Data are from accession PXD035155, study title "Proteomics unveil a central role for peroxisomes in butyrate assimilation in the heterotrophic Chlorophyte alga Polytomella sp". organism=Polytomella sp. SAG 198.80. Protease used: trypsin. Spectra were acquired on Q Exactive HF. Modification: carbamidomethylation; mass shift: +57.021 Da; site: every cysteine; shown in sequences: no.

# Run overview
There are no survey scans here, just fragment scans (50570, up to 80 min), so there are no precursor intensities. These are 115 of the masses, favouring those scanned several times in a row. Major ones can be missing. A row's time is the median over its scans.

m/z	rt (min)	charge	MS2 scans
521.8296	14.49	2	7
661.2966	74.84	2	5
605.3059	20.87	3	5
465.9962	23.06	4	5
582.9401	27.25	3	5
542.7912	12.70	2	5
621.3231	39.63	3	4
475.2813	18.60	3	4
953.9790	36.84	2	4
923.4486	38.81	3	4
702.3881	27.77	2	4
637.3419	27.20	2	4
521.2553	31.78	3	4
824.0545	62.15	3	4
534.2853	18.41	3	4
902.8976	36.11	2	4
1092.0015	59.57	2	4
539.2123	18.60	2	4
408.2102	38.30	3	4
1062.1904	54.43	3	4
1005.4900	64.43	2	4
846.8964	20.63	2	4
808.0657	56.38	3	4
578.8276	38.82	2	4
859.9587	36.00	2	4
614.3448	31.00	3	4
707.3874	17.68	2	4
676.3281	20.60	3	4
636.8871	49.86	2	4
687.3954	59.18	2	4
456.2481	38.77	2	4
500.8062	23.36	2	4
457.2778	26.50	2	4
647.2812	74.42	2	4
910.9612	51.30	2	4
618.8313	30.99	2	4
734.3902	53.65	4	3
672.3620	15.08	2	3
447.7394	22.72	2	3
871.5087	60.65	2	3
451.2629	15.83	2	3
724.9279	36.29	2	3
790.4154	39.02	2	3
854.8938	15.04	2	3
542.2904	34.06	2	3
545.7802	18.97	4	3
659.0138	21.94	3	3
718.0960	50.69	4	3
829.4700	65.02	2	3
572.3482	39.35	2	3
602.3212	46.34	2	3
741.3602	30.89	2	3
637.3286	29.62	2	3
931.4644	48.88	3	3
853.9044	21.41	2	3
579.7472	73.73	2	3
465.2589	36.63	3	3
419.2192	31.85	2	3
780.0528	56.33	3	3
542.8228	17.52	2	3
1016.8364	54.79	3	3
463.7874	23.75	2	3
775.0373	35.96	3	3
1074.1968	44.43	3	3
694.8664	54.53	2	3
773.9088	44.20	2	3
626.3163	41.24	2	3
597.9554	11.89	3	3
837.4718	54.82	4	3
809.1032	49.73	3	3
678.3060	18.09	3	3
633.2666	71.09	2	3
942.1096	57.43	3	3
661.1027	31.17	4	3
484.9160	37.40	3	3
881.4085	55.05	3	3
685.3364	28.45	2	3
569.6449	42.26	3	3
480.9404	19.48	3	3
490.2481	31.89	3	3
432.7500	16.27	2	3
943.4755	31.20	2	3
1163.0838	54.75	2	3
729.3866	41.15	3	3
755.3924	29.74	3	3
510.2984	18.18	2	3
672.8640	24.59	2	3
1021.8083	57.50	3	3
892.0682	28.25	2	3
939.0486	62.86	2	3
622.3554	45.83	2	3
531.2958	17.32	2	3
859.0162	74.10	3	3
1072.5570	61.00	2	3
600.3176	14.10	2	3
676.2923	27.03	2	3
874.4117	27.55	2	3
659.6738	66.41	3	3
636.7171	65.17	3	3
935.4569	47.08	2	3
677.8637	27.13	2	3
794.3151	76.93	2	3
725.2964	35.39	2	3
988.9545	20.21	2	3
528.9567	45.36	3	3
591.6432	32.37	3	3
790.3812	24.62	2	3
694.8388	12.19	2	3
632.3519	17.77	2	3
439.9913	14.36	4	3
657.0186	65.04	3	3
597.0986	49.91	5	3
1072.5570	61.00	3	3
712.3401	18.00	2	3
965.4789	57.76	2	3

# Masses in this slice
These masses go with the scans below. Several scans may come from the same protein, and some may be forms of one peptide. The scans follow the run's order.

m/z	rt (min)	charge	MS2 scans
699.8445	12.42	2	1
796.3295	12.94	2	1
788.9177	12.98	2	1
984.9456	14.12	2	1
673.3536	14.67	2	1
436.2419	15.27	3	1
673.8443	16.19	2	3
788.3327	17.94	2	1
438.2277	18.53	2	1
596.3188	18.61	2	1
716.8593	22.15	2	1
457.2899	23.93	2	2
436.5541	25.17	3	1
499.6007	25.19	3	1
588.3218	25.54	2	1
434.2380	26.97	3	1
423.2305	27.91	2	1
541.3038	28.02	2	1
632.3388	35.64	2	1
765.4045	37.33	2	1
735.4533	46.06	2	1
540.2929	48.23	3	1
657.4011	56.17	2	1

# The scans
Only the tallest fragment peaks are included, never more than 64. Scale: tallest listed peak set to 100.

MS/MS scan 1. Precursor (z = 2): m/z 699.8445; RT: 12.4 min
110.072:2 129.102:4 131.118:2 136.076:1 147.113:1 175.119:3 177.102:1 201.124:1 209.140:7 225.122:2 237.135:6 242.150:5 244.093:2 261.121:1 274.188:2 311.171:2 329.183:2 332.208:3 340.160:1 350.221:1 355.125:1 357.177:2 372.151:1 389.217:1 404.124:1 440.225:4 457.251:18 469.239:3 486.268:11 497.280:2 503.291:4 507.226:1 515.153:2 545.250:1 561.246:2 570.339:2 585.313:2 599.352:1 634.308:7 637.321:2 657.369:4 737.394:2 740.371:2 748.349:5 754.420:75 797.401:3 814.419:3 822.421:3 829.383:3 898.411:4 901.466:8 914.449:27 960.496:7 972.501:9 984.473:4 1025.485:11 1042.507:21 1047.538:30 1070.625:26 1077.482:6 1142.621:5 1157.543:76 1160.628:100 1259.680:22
Ions assigned: 175.119 y1, 457.251 y4, 570.339 y5, 657.369 y6, 754.420 y7, 914.449 y8, 1042.507 y9, 1157.543 y10, 242.150 b2, 357.177 b3, 440.225 y4-17, 737.394 y7-17, 1025.485 y9-17, 225.122 b2-17, 201.124 internal SL, 244.093 internal QD, 372.151 internal QDQ, 404.124 internal DQC
Top hit: IQDQCPSLPANR
Match probability: 99%
Protein: Ubiquitin-like domain-containing protein (PPAR00522_LOCUS6796, A0A7S0US14, Polytomella parva)

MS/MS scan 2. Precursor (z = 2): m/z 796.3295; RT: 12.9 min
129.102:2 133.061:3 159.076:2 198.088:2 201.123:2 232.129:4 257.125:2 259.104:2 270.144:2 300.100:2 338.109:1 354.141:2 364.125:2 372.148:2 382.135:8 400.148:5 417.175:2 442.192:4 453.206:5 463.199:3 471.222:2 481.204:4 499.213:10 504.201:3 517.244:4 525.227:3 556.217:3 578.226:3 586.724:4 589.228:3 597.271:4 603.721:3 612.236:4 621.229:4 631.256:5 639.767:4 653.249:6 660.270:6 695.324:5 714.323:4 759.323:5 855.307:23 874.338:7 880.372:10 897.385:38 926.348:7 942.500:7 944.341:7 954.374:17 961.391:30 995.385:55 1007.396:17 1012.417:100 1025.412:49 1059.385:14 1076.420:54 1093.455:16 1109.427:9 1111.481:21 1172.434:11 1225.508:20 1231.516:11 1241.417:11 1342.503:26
Ions assigned: 133.061 y1, 232.129 y2, 961.391 y9, 1076.420 y10, 159.076 b2, 417.175 b5, 855.307 b9, 954.374 b10, 1025.412 b11, 1172.434 b12, 1012.417 y10-64, 1059.385 y10-17, 1111.481 y11-64, 198.088 b3-18, 400.148 b5-17, 499.213 b6-17, 1007.396 b11-18, 1342.503 b14-18, 259.104 internal GSN
Top hit: GTGSNVDSDVAM(ox)STVN, carrying a sodium ion in place of a proton (+21.982 Da) at an undetermined site
Match probability: 90%
Protein: KOW domain-containing protein (PPAR00522_LOCUS8717, A0A7S0UUH6, Polytomella parva)

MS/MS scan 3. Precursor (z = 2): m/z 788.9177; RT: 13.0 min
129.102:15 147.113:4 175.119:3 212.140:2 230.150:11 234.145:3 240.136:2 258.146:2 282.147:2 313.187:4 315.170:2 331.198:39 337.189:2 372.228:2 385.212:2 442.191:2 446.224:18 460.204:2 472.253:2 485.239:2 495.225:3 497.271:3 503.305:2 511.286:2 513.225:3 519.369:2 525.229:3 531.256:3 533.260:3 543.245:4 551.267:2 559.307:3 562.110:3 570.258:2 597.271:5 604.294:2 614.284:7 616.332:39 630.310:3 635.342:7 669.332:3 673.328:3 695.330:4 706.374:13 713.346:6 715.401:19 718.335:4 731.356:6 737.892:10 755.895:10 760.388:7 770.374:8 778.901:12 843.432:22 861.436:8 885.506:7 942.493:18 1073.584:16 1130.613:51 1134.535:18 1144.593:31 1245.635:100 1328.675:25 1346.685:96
Ions assigned: 147.113 y1, 234.145 y2, 559.307 y5, 616.332 y6, 715.401 y7, 885.506 y9, 1073.584 y11, 1346.685 y14, 737.892 y15^2+, 230.150 b2, 331.198 b3, 446.224 b4, 861.436 b9, 1130.613 b12, 1245.635 b13, 129.102 y1-18, 385.212 y8-17^2+, 1328.675 y14-18, 212.140 b2-18, 313.187 b3-18, 485.239 b5-18, 942.493 b10-18
Top hit: TKTN(deam)GSTVAVGIDPSK selected as M+1
Match probability: 90%
Protein: KOW domain-containing protein (PPAR00522_LOCUS8717, A0A7S0UUH6, Polytomella parva)

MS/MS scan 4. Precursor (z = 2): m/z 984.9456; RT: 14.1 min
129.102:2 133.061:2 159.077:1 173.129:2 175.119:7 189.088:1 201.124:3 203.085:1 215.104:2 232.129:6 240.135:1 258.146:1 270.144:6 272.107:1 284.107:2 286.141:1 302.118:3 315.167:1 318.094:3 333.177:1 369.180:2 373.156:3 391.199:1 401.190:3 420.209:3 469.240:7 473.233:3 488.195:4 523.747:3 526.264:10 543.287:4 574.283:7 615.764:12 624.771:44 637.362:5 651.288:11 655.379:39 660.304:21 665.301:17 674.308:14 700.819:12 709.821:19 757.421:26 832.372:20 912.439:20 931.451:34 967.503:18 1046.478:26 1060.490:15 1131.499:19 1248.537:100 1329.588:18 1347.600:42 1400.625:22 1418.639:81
Ions assigned: 133.061 y1, 232.129 y2, 333.177 y3, 420.209 y4, 159.077 b2, 473.233 b5, 574.283 b6, 832.372 b9, 931.451 b10, 1046.478 b11, 523.747 b11^2+, 1248.537 b13, 624.771 b13^2+, 1347.600 b14, 674.308 b14^2+, 1418.639 b15, 709.821 b15^2+, 215.104 y2-17, 315.167 y3-18, 615.764 b13-18^2+, 1329.588 b14-18, 665.301 b14-18^2+, 1400.625 b15-18, 700.819 b15-18^2+, 173.129 internal TV-28, 189.088 internal ST, 201.124 internal TV, 203.085 internal AM, 240.135 internal EK-18, 258.146 internal EK, 286.141 internal DVA, 318.094 internal DSD
Top hit: SAEKGTGSNVDSDVAMSTVN
Match probability: 99%
Protein: KOW domain-containing protein (PPAR00522_LOCUS8717, A0A7S0UUH6, Polytomella parva)

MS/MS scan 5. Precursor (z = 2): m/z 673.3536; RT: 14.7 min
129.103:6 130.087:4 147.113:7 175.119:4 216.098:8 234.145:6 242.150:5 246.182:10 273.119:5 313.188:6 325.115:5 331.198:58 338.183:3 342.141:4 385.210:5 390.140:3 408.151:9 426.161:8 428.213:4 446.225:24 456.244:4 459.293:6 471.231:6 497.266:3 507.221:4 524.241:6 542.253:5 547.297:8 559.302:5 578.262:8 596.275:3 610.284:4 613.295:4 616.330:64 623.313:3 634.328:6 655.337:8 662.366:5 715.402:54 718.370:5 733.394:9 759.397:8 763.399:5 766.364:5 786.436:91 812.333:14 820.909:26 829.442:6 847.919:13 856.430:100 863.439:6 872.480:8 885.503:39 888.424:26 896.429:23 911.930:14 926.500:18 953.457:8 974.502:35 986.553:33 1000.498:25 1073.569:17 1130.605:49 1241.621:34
Ions assigned: 147.113 y1, 234.145 y2, 331.198 y3, 446.225 y4, 616.330 y6, 715.402 y7, 786.436 y8, 885.503 y9, 986.553 y10, 1130.605 y12, 216.098 b2, 273.119 b3, 129.103 y1-18, 130.087 y1-17, 313.188 y3-18, 428.213 y4-18, 385.210 y8-17^2+, 342.141 b4-18, 542.253 b6-18, 613.295 b7-18
Top hit: TNGSTVAVGIDPSK
Match probability: 99%
Protein: KOW domain-containing protein (PPAR00522_LOCUS8717, A0A7S0UUH6, Polytomella parva)

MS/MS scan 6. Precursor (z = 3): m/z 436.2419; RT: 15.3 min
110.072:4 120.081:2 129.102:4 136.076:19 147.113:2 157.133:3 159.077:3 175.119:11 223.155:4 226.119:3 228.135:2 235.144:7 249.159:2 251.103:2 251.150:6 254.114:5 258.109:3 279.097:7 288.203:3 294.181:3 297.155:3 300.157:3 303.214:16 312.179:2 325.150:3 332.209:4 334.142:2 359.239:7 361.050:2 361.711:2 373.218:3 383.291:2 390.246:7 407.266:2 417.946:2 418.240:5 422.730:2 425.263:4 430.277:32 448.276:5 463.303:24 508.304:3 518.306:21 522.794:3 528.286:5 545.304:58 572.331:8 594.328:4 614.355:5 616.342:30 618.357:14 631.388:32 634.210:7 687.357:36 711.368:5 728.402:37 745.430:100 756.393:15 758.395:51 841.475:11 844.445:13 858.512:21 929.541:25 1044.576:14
Ions assigned: 175.119 y1, 303.214 y2, 390.246 y3, 518.306 y4, 631.388 y5, 745.430 y6, 373.218 y6^2+, 858.512 y7, 1044.576 y9, 522.794 y9^2+, 614.355 y5-17, 728.402 y6-17, 235.144 a2, 228.135 internal LN, 251.103 internal YD-28, 279.097 internal YD, 300.157 internal DAL, 136.076 Imm-Y
Top hit: VYDALNLQSKR
Match probability: 99%
Protein: Mitochondrial ATP synthase subunit ASA5 (E6PBK7, Polytomella parva)

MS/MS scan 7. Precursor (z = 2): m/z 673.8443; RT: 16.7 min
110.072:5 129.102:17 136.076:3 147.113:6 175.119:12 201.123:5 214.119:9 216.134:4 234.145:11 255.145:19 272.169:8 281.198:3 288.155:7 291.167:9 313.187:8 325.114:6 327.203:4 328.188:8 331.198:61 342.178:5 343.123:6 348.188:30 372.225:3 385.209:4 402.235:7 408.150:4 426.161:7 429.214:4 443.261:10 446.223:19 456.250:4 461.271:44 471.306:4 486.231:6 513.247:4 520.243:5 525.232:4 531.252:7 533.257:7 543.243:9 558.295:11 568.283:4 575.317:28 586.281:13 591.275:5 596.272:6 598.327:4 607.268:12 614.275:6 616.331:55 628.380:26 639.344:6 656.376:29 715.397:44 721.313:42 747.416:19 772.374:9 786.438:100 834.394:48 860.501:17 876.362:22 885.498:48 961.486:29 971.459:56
Relative to scan 5, this peptide measures about 0.98 Da heavier. Recurring here: that scan's y1, y2, y3, y4, y6, y7, y8 and y9.
Ions assigned: 147.113 y1, 234.145 y2, 331.198 y3, 446.223 y4, 616.331 y6, 715.397 y7, 786.438 y8, 885.498 y9, 443.261 y9^2+, 129.102 y1-18, 216.134 y2-18, 313.187 y3-18, 598.327 y6-18, 385.209 y8-17^2+, 343.123 b4-18, 543.243 b6-18, 614.275 b7-18, 288.155 internal STV, 327.203 internal VAVG
Top hit: TN(deam)GSTVAVGIDPSK
Match probability: 99%
Protein: KOW domain-containing protein (PPAR00522_LOCUS8717, A0A7S0UUH6, Polytomella parva)

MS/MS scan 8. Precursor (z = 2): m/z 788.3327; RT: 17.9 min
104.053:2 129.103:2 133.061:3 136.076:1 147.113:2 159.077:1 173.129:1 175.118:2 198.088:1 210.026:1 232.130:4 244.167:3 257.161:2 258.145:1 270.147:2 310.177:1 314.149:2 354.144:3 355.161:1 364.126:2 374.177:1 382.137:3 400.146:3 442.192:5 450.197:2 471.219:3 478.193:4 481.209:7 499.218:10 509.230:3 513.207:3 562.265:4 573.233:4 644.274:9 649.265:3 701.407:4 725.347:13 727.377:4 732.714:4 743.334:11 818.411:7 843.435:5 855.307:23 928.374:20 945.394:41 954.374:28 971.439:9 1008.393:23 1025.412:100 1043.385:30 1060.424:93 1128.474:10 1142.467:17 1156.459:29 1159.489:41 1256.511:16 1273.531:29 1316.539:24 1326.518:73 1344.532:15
Against scan 2, this peptide measures about 15.99 Da lighter. The peaks in common include that scan's b2, b9, b10, b11, y1 and y2. Moved by the same mass: scan 2's b12 to 1156.459, y9 to 945.394, y10 to 1060.424.
Ions assigned: 133.061 y1, 232.130 y2, 945.394 y9, 1060.424 y10, 1159.489 y11, 1273.531 y12, 159.077 b2, 855.307 b9, 954.374 b10, 1025.412 b11, 1156.459 b12, 1344.532 b14, 928.374 y9-17, 1043.385 y10-17, 1142.467 y11-17, 1256.511 y12-17, 198.088 b3-18, 400.146 b5-17, 499.218 b6-17, 1008.393 b11-17, 1326.518 b14-18, 1316.539 a14, 104.053 Imm-M
Top hit: GTGSNVDSDVAMSTVN with a sodium ion in place of a proton (+21.982 Da) (unlocalised)
Match probability: 90%
Protein: KOW domain-containing protein (PPAR00522_LOCUS8717, A0A7S0UUH6, Polytomella parva)

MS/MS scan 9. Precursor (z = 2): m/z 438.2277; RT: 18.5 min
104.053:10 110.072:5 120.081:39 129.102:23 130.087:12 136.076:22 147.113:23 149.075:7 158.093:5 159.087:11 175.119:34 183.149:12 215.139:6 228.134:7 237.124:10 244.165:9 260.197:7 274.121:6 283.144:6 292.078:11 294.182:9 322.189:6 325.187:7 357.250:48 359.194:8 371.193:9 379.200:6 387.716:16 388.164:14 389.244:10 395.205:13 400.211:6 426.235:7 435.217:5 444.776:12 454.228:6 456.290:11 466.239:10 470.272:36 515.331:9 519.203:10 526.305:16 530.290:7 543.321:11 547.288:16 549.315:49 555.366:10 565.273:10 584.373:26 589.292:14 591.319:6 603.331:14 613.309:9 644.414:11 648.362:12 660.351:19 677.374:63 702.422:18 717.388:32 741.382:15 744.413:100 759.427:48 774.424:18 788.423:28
Ions assigned: 147.113 y1, 260.197 y2, 357.250 y3, 584.373 y5, 744.413 y6, 292.078 b2, 519.203 b4, 129.102 y1-18, 130.087 y1-17, 325.187 internal LNP, 388.164 internal CLN, 104.053 Imm-M
Top hit: MCLNPIK
Match probability: 95%
Protein: Brix domain-containing protein (PPAR00522_LOCUS21075, A0A7S0VNY4, Polytomella parva)

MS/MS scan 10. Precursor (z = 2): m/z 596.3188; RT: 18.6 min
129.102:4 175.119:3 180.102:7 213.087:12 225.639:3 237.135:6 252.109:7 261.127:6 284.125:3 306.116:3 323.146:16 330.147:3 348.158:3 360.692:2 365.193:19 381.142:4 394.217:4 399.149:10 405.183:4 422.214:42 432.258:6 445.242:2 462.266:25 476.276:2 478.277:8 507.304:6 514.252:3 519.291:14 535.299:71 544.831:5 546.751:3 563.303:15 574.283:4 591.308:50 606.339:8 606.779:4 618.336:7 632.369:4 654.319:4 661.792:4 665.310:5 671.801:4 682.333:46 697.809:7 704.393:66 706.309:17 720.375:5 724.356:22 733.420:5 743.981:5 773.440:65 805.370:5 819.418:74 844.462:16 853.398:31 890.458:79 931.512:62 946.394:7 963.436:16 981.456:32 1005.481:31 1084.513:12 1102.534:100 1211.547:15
Ions assigned: 476.276 y4, 563.303 y5, 773.440 y7, 931.512 y9, 261.127 b2, 348.158 b3, 129.102 y1-18, 330.147 b3-18
Top hit: LM(ox)SAPLSSELK
Match probability: 99%
Protein: KOW domain-containing protein (PPAR00522_LOCUS8717, A0A7S0UUH6, Polytomella parva)

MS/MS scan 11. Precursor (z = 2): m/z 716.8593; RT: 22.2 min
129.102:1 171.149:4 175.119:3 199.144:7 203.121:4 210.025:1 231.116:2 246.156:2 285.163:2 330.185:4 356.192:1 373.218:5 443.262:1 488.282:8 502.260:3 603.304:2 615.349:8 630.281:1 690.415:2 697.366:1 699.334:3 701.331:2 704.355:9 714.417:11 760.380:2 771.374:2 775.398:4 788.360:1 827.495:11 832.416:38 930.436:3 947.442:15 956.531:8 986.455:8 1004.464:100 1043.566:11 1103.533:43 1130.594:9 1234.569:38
Ions assigned: 175.119 y1, 246.156 y2, 488.282 y4, 603.304 y5, 704.355 y6, 775.398 y7, 832.416 y8, 947.442 y9, 1004.464 y10, 1103.533 y11, 1234.569 y12, 199.144 b2, 330.185 b3, 986.455 y10-18, 171.149 a2, 203.121 internal VM-28, 231.116 internal VM
Top hit: VVMVGDGATDLEAR
Match probability: 99%
Protein: phosphoserine phosphatase (PPAR00522_LOCUS17024, A0A7S0V9Q1, Polytomella parva)

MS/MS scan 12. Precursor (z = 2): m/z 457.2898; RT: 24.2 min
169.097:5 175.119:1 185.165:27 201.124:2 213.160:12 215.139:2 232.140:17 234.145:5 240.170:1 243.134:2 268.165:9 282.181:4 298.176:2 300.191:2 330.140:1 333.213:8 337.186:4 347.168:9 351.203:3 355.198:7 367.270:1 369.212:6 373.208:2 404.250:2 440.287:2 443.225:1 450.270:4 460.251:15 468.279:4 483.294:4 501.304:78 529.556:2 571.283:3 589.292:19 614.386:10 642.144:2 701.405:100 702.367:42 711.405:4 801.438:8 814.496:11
Ions assigned: 234.145 y2, 333.213 y3, 404.250 y4, 501.304 y5, 614.386 y6, 814.496 y8, 213.160 b2, 300.191 b3, 483.294 y5-18, 282.181 b3-18, 185.165 a2, 169.097 internal PA, 201.124 internal LS, 268.165 internal PAV, 298.176 internal SLP, 355.198 internal PAVS, 369.212 internal SLPA
Top hit: VLSLPAVSK
Match probability: 99%
Protein: Mitochondrial ATP synthase subunit ASA5 (E6PBK7, Polytomella parva)

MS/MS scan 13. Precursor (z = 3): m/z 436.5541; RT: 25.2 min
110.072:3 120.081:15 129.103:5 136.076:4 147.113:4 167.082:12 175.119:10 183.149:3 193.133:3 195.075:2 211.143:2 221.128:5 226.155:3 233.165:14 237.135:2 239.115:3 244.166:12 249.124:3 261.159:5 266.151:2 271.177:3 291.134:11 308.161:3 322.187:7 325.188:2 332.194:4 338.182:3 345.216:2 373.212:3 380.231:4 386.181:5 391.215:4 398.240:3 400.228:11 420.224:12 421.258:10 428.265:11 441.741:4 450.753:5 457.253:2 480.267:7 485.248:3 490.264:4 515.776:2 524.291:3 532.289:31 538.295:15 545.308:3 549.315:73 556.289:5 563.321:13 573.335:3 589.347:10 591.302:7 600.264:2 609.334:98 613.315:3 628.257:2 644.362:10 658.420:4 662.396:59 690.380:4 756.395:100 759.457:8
Ions assigned: 147.113 y1, 244.166 y2, 345.216 y3, 563.321 y5, 662.396 y6, 400.228 y7^2+, 450.753 y8^2+, 524.291 y9^2+, 129.103 y1-18, 226.155 y2-18, 398.240 y4-18, 545.308 y5-18, 391.215 y7-18^2+, 441.741 y8-18^2+, 515.776 y9-17^2+, 628.257 b5-18, 338.182 internal THV, 386.181 internal FTH, 110.072 Imm-H, 120.081 Imm-F
Top hit: EMFTHVFATPK
Match probability: 99%
Protein: Brix domain-containing protein (PPAR00522_LOCUS21075, A0A7S0VNY4, Polytomella parva)

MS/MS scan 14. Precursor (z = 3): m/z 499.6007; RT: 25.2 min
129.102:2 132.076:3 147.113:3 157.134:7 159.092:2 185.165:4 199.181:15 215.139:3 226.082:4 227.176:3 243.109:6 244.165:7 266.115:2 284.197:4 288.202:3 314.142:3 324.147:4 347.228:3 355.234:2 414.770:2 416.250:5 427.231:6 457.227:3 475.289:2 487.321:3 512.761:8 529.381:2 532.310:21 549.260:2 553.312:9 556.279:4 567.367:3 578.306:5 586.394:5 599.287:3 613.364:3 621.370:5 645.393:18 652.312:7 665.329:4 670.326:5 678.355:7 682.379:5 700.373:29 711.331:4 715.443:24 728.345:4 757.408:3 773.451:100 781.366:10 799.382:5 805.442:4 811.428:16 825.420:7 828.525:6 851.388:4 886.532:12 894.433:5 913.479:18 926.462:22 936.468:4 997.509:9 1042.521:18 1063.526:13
Ions assigned: 147.113 y1, 244.165 y2, 416.250 y4, 553.312 y5, 700.373 y6, 913.479 y8, 1042.521 y9, 578.306 y10^2+, 243.109 b2, 129.102 y1-18, 682.379 y6-18, 512.761 y9-18^2+, 226.082 b2-17, 926.462 b8-18, 1063.526 b9-18
Top hit: NQVLENVFHTAPK
Match probability: 99%
Protein: Mitochondrial ATP synthase subunit ASA5 (E6PBK7, Polytomella parva)

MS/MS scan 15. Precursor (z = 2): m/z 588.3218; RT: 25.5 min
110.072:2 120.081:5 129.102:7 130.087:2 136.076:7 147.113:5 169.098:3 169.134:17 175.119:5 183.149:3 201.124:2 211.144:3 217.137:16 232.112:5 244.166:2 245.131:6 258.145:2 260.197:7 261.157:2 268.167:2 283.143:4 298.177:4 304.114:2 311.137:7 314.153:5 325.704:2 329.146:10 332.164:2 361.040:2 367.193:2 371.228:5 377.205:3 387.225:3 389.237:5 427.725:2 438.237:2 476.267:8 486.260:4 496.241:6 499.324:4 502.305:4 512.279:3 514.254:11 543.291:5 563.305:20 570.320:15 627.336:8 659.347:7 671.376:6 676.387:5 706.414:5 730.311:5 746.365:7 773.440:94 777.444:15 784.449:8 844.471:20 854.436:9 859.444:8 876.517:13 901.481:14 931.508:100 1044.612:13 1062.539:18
Against scan 10, the neutral mass is about 15.99 Da lighter. Recurring here: scan 10's y4, y5, y7 and y9. Moved by the same mass: scan 10's b2 to 245.131, b3 to 332.164.
Ions assigned: 147.113 y1, 260.197 y2, 389.237 y3, 476.267 y4, 563.305 y5, 676.387 y6, 773.440 y7, 387.225 y7^2+, 844.471 y8, 931.508 y9, 1062.539 y10, 245.131 b2, 332.164 b3, 129.102 y1-18, 130.087 y1-17, 371.228 y3-18, 314.153 b3-18, 217.137 a2, 169.098 internal AP, 183.149 internal PL-28, 201.124 internal LS, 211.144 internal PL, 298.177 internal PLS, 304.114 internal SSE, 627.336 internal PLSSEL
Top hit: LMSAPLSSELK
Match probability: 99%
Protein: KOW domain-containing protein (PPAR00522_LOCUS8717, A0A7S0UUH6, Polytomella parva)

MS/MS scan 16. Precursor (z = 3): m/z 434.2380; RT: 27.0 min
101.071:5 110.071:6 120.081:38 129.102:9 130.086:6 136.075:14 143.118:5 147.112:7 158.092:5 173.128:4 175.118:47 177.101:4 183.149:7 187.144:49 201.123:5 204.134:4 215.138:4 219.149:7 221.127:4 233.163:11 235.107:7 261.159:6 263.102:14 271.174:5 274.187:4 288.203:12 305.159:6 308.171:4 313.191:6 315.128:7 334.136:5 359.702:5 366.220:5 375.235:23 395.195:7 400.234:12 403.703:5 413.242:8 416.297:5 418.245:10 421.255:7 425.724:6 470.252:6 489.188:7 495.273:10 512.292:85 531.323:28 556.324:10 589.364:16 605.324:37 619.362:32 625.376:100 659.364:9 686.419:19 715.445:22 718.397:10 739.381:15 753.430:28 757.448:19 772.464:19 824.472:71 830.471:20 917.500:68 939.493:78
Ions assigned: 175.118 y1, 288.203 y2, 375.235 y3, 512.292 y4, 625.376 y5, 313.191 y5^2+, 753.430 y6, 824.472 y7, 939.493 y8, 470.252 y8^2+, 215.138 b2, 158.092 y1-17, 271.174 y2-17, 187.144 a2, 173.128 internal SI-28, 201.123 internal SI, 233.163 internal LF-28, 235.107 internal FD-28, 261.159 internal LF, 263.102 internal FD, 315.128 internal DAQ, 334.136 internal FDA, 101.071 Imm-Q, 110.071 Imm-H, 120.081 Imm-F
Top hit: TLFDAQLHSIR
Match probability: 99%
Protein: Vps52 C-terminal domain-containing protein (PPAR00522_LOCUS4493, A0A7S0Y9P6, Polytomella parva)

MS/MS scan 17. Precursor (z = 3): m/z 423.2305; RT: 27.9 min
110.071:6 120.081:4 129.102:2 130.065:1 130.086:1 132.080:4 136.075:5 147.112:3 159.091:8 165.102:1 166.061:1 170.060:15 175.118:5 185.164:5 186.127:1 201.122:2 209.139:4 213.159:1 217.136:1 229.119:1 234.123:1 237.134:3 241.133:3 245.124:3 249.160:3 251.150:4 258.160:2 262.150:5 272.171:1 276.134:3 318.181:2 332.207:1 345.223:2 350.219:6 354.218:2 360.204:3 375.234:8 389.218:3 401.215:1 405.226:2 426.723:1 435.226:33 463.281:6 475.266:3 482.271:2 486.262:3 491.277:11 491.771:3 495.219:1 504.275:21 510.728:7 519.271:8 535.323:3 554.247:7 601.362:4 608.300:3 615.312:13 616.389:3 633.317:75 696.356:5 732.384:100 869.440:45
Ions assigned: 175.118 y1, 262.150 y2, 375.234 y3, 504.275 y4, 633.317 y5, 732.384 y6, 869.440 y7, 435.226 y7^2+, 491.771 y8^2+, 318.181 b5^2+, 245.124 y2-17, 486.262 y4-18, 615.312 y5-18, 258.160 a2, 185.164 internal VI-28, 201.122 internal IS, 209.139 internal HV-28, 213.159 internal VI, 229.119 internal VE, 237.134 internal HV, 251.150 internal IH, 350.219 internal VIH, 495.219 internal HVEE, 110.071 Imm-H, 159.091 Imm-W
Top hit: WVIHVEEISR
Match probability: 99%
Protein: KOW domain-containing protein (PPAR00522_LOCUS8717, A0A7S0UUH6, Polytomella parva)

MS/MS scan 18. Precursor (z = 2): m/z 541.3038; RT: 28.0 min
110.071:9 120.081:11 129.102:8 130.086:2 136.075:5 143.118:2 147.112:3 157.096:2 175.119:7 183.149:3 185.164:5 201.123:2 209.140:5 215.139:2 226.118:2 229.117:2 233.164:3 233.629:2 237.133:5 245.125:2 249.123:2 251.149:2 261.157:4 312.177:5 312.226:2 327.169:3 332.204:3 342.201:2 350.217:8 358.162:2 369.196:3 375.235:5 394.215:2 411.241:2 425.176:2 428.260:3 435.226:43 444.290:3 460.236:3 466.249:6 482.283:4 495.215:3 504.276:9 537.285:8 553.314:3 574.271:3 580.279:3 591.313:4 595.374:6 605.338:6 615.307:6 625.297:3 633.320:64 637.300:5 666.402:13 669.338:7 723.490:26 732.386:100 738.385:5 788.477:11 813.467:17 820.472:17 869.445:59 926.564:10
Compared with scan 17, the neutral mass is about 186.08 Da lighter. The peaks in common include scan 17's y1, y3, y4, y5, y6, y7 and y7^2+.
Ions assigned: 175.119 y1, 375.235 y3, 504.276 y4, 633.320 y5, 732.386 y6, 869.445 y7, 435.226 y7^2+, 350.217 b3, 245.125 y2-17, 615.307 y5-18, 332.204 b3-18, 185.164 a2, 201.123 internal IS, 209.140 internal HV-28, 229.117 internal VE, 237.133 internal HV, 251.149 internal IH, 358.162 internal VEE, 110.071 Imm-H
Top hit: VIHVEEISR
Match probability: 99%
Protein: KOW domain-containing protein (PPAR00522_LOCUS8717, A0A7S0UUH6, Polytomella parva)

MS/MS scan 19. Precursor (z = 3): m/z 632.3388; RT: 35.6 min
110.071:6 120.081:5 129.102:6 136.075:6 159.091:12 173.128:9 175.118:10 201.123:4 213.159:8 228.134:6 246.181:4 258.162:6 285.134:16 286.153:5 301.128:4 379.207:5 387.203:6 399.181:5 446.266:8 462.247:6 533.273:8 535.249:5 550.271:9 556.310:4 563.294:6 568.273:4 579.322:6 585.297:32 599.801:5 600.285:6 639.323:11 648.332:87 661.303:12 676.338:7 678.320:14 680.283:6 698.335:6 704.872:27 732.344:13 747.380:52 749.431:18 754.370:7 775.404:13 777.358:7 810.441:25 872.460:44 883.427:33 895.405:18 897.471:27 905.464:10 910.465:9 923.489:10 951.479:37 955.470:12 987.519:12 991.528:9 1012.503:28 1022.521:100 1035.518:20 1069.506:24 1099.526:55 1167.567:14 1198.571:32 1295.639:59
Ions assigned: 175.118 y1, 585.297 y5, 810.441 y7, 897.471 y8, 1012.503 y9, 1099.526 y10, 550.271 y10^2+, 599.801 y11^2+, 1295.639 y12, 648.332 y12^2+, 704.872 y13^2+, 201.123 b2, 387.203 b3, 286.153 y2-18, 568.273 y5-17, 639.323 y12-18^2+, 173.128 a2, 159.091 Imm-W
Top hit: SIWVLPVSDSPKPPSER selected as M+1
Match probability: 99%
Protein: Probable 6-phosphogluconolactonase (PPAR00522_LOCUS6263, A0A7S0URK9, Polytomella parva)

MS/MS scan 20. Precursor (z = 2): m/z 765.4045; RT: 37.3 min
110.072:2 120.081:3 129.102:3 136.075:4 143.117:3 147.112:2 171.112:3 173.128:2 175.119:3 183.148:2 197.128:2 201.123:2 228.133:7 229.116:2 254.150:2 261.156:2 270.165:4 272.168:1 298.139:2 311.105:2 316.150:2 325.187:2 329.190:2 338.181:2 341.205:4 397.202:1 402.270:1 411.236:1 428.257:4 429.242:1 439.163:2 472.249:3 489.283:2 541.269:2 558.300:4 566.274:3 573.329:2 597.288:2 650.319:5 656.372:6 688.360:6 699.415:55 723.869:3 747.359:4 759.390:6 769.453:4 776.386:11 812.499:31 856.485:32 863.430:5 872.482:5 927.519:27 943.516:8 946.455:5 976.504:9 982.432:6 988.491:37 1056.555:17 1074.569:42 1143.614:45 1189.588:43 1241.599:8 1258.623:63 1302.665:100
Ions assigned: 175.119 y1, 272.168 y2, 329.190 y3, 428.257 y4, 656.372 y6, 769.453 y7, 856.485 y8, 1074.569 y10, 1189.588 y11, 1302.665 y12, 228.133 b2, 1258.623 b12, 411.236 y4-17, 1056.555 y10-18, 1241.599 b12-17, 173.128 internal SL-28, 201.123 internal SL, 229.116 internal LD, 254.150 internal VGP, 298.139 internal LDS-18, 316.150 internal LDS
Top hit: VQLDSMSLVEVGPR
Match probability: 98%
Protein: Brix domain-containing protein (PPAR00522_LOCUS21075, A0A7S0VNY4, Polytomella parva)

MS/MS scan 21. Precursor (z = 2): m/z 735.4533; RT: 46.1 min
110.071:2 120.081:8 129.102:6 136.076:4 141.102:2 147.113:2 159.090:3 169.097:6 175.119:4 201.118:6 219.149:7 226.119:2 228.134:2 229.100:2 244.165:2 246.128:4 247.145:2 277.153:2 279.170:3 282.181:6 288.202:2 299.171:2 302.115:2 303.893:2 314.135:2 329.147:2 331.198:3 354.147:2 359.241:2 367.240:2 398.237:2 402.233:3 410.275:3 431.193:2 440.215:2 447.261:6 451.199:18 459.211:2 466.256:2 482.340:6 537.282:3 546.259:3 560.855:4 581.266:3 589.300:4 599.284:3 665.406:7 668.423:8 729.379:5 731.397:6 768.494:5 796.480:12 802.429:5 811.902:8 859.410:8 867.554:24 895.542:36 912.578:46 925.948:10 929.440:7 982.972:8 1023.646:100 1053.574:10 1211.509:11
Ions assigned: 279.170 y2, 447.261 y4, 482.340 b4, 668.423 b5, 796.480 b6, 895.542 b7, 1023.646 b8, 560.855 b9^2+, 867.554 a7, 282.181 internal PAL, 410.275 internal KPAL, 120.081 Imm-F, 159.090 Imm-W
Top hit: RVLIWQVKPALF
Match probability: 99%
Protein: Mitochondrial ATP synthase subunit ASA5 (E6PBK7, Polytomella parva)

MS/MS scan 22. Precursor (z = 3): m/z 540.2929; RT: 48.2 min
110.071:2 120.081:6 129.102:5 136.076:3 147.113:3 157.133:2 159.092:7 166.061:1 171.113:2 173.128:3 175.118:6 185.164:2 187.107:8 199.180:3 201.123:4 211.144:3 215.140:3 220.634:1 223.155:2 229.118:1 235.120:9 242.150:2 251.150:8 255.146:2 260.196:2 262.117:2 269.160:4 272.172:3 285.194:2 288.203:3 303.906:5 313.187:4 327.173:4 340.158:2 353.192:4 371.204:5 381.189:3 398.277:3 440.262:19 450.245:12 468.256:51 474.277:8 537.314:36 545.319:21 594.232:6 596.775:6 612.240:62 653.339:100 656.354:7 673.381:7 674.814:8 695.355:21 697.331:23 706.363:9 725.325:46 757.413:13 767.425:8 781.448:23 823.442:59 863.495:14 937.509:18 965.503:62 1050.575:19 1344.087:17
Ions assigned: 147.113 y1, 371.204 y3, 468.256 y4, 781.448 y7, 251.150 b2, 612.240 b5, 725.325 b6, 129.102 y1-18, 353.192 y3-18, 450.245 y4-18, 594.232 b5-18, 223.155 a2, 697.331 a6, 110.071 Imm-H
Top hit: HLMDDIISLIPHSK
Match probability: 99%
Protein: Brix domain-containing protein (PPAR00522_LOCUS21075, A0A7S0VNY4, Polytomella parva)

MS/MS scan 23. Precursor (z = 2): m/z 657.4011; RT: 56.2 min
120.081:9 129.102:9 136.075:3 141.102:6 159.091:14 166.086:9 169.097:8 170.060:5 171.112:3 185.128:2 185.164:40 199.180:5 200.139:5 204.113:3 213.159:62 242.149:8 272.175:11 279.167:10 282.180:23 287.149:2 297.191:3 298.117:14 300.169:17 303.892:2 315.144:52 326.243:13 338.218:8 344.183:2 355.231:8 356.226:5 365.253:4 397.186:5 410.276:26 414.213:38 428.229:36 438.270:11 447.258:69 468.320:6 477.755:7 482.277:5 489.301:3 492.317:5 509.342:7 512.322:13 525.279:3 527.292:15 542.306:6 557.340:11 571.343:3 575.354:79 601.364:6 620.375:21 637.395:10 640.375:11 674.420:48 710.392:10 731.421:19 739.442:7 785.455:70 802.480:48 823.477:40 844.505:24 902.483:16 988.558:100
Compared with scan 21, this peptide measures about 156.10 Da lighter. Shared peaks include scan 21's y2 and y4. Moved by the same mass: scan 21's b4 to 326.243 (b3 here), b5 to 512.322 (b4 here), b6 to 640.375 (b5 here), b7 to 739.442 (b6 here).
Ions assigned: 166.086 y1, 279.167 y2, 447.258 y4, 575.354 y5, 674.420 y6, 802.480 y7, 988.558 y8, 213.159 b2, 326.243 b3, 512.322 b4, 640.375 b5, 739.442 b6, 785.455 y7-17, 185.164 a2, 141.102 internal PA-28, 169.097 internal PA, 185.128 internal AL, 272.175 internal IW-28, 282.180 internal PAL, 287.149 internal WQ-28, 297.191 internal KPA, 300.169 internal IW, 315.144 internal WQ, 356.226 internal QVK, 410.276 internal KPAL, 414.213 internal WQV, 428.229 internal IWQ, 527.292 internal IWQV, 542.306 internal WQVK, 120.081 Imm-F, 159.091 Imm-W
Top hit: VLIWQVKPALF
Match probability: 99%
Protein: Mitochondrial ATP synthase subunit ASA5 (E6PBK7, Polytomella parva)

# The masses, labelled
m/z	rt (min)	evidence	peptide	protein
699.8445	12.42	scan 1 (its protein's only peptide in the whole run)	IQDQCPSLPANR	Ubiquitin-like domain-containing protein (A0A7S0US14) (rests on one peptide)
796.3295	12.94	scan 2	GTGSNVDSDVAM(ox)STVN and a sodium ion in place of a proton (+21.982 Da), position not fixed by the fragments	KOW domain-containing protein (A0A7S0UUH6)
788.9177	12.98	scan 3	TKTN(deam)GSTVAVGIDPSK selected as M+1	KOW domain-containing protein (A0A7S0UUH6)
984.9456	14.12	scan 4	SAEKGTGSNVDSDVAMSTVN	KOW domain-containing protein (A0A7S0UUH6)
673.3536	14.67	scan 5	TNGSTVAVGIDPSK	KOW domain-containing protein (A0A7S0UUH6)
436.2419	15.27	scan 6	VYDALNLQSKR	Mitochondrial ATP synthase subunit ASA5 (E6PBK7)
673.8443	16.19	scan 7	TN(deam)GSTVAVGIDPSK	KOW domain-containing protein (A0A7S0UUH6)
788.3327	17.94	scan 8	GTGSNVDSDVAMSTVN with a sodium ion in place of a proton (+21.982 Da) (unlocalised)	KOW domain-containing protein (A0A7S0UUH6)
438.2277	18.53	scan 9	MCLNPIK	Brix domain-containing protein (A0A7S0VNY4)
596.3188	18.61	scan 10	LM(ox)SAPLSSELK	KOW domain-containing protein (A0A7S0UUH6)
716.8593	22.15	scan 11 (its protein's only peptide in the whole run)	VVMVGDGATDLEAR	phosphoserine phosphatase (A0A7S0V9Q1) (rests on one peptide)
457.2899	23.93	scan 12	VLSLPAVSK	Mitochondrial ATP synthase subunit ASA5 (E6PBK7)
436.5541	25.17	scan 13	EMFTHVFATPK	Brix domain-containing protein (A0A7S0VNY4)
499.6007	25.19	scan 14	NQVLENVFHTAPK	Mitochondrial ATP synthase subunit ASA5 (E6PBK7)
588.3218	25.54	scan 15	LMSAPLSSELK	KOW domain-containing protein (A0A7S0UUH6)
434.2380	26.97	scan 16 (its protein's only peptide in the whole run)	TLFDAQLHSIR	Vps52 C-terminal domain-containing protein (A0A7S0Y9P6) (rests on one peptide)
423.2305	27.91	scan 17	WVIHVEEISR	KOW domain-containing protein (A0A7S0UUH6)
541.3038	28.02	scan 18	VIHVEEISR	KOW domain-containing protein (A0A7S0UUH6)
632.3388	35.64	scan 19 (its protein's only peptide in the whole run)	SIWVLPVSDSPKPPSER selected as M+1	Probable 6-phosphogluconolactonase (A0A7S0URK9) (rests on one peptide)
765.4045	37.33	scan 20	VQLDSMSLVEVGPR	Brix domain-containing protein (A0A7S0VNY4)
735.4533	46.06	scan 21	RVLIWQVKPALF	Mitochondrial ATP synthase subunit ASA5 (E6PBK7)
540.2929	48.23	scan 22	HLMDDIISLIPHSK	Brix domain-containing protein (A0A7S0VNY4)
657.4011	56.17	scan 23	VLIWQVKPALF	Mitochondrial ATP synthase subunit ASA5 (E6PBK7)

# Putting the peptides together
- Scans 2, 3, 4, 5, 7, 8, 10, 15, 17 and 18: 7 peptides of KOW domain-containing protein (PPAR00522_LOCUS8717, A0A7S0UUH6, Polytomella parva). These scans cover residues 29-39, 77-102 and 126-145 of its 145 residues.
- Scans 6, 12, 14, 21 and 23: 5 peptides of Mitochondrial ATP synthase subunit ASA5 (E6PBK7, Polytomella parva). These scans cover residues 50-71 and 87-108 of its 108 residues.
- Scans 9, 13, 20 and 22: 4 peptides of Brix domain-containing protein (PPAR00522_LOCUS21075, A0A7S0VNY4, Polytomella parva). These scans cover residues 55-68, 162-172 and 210-230 of its 262 residues.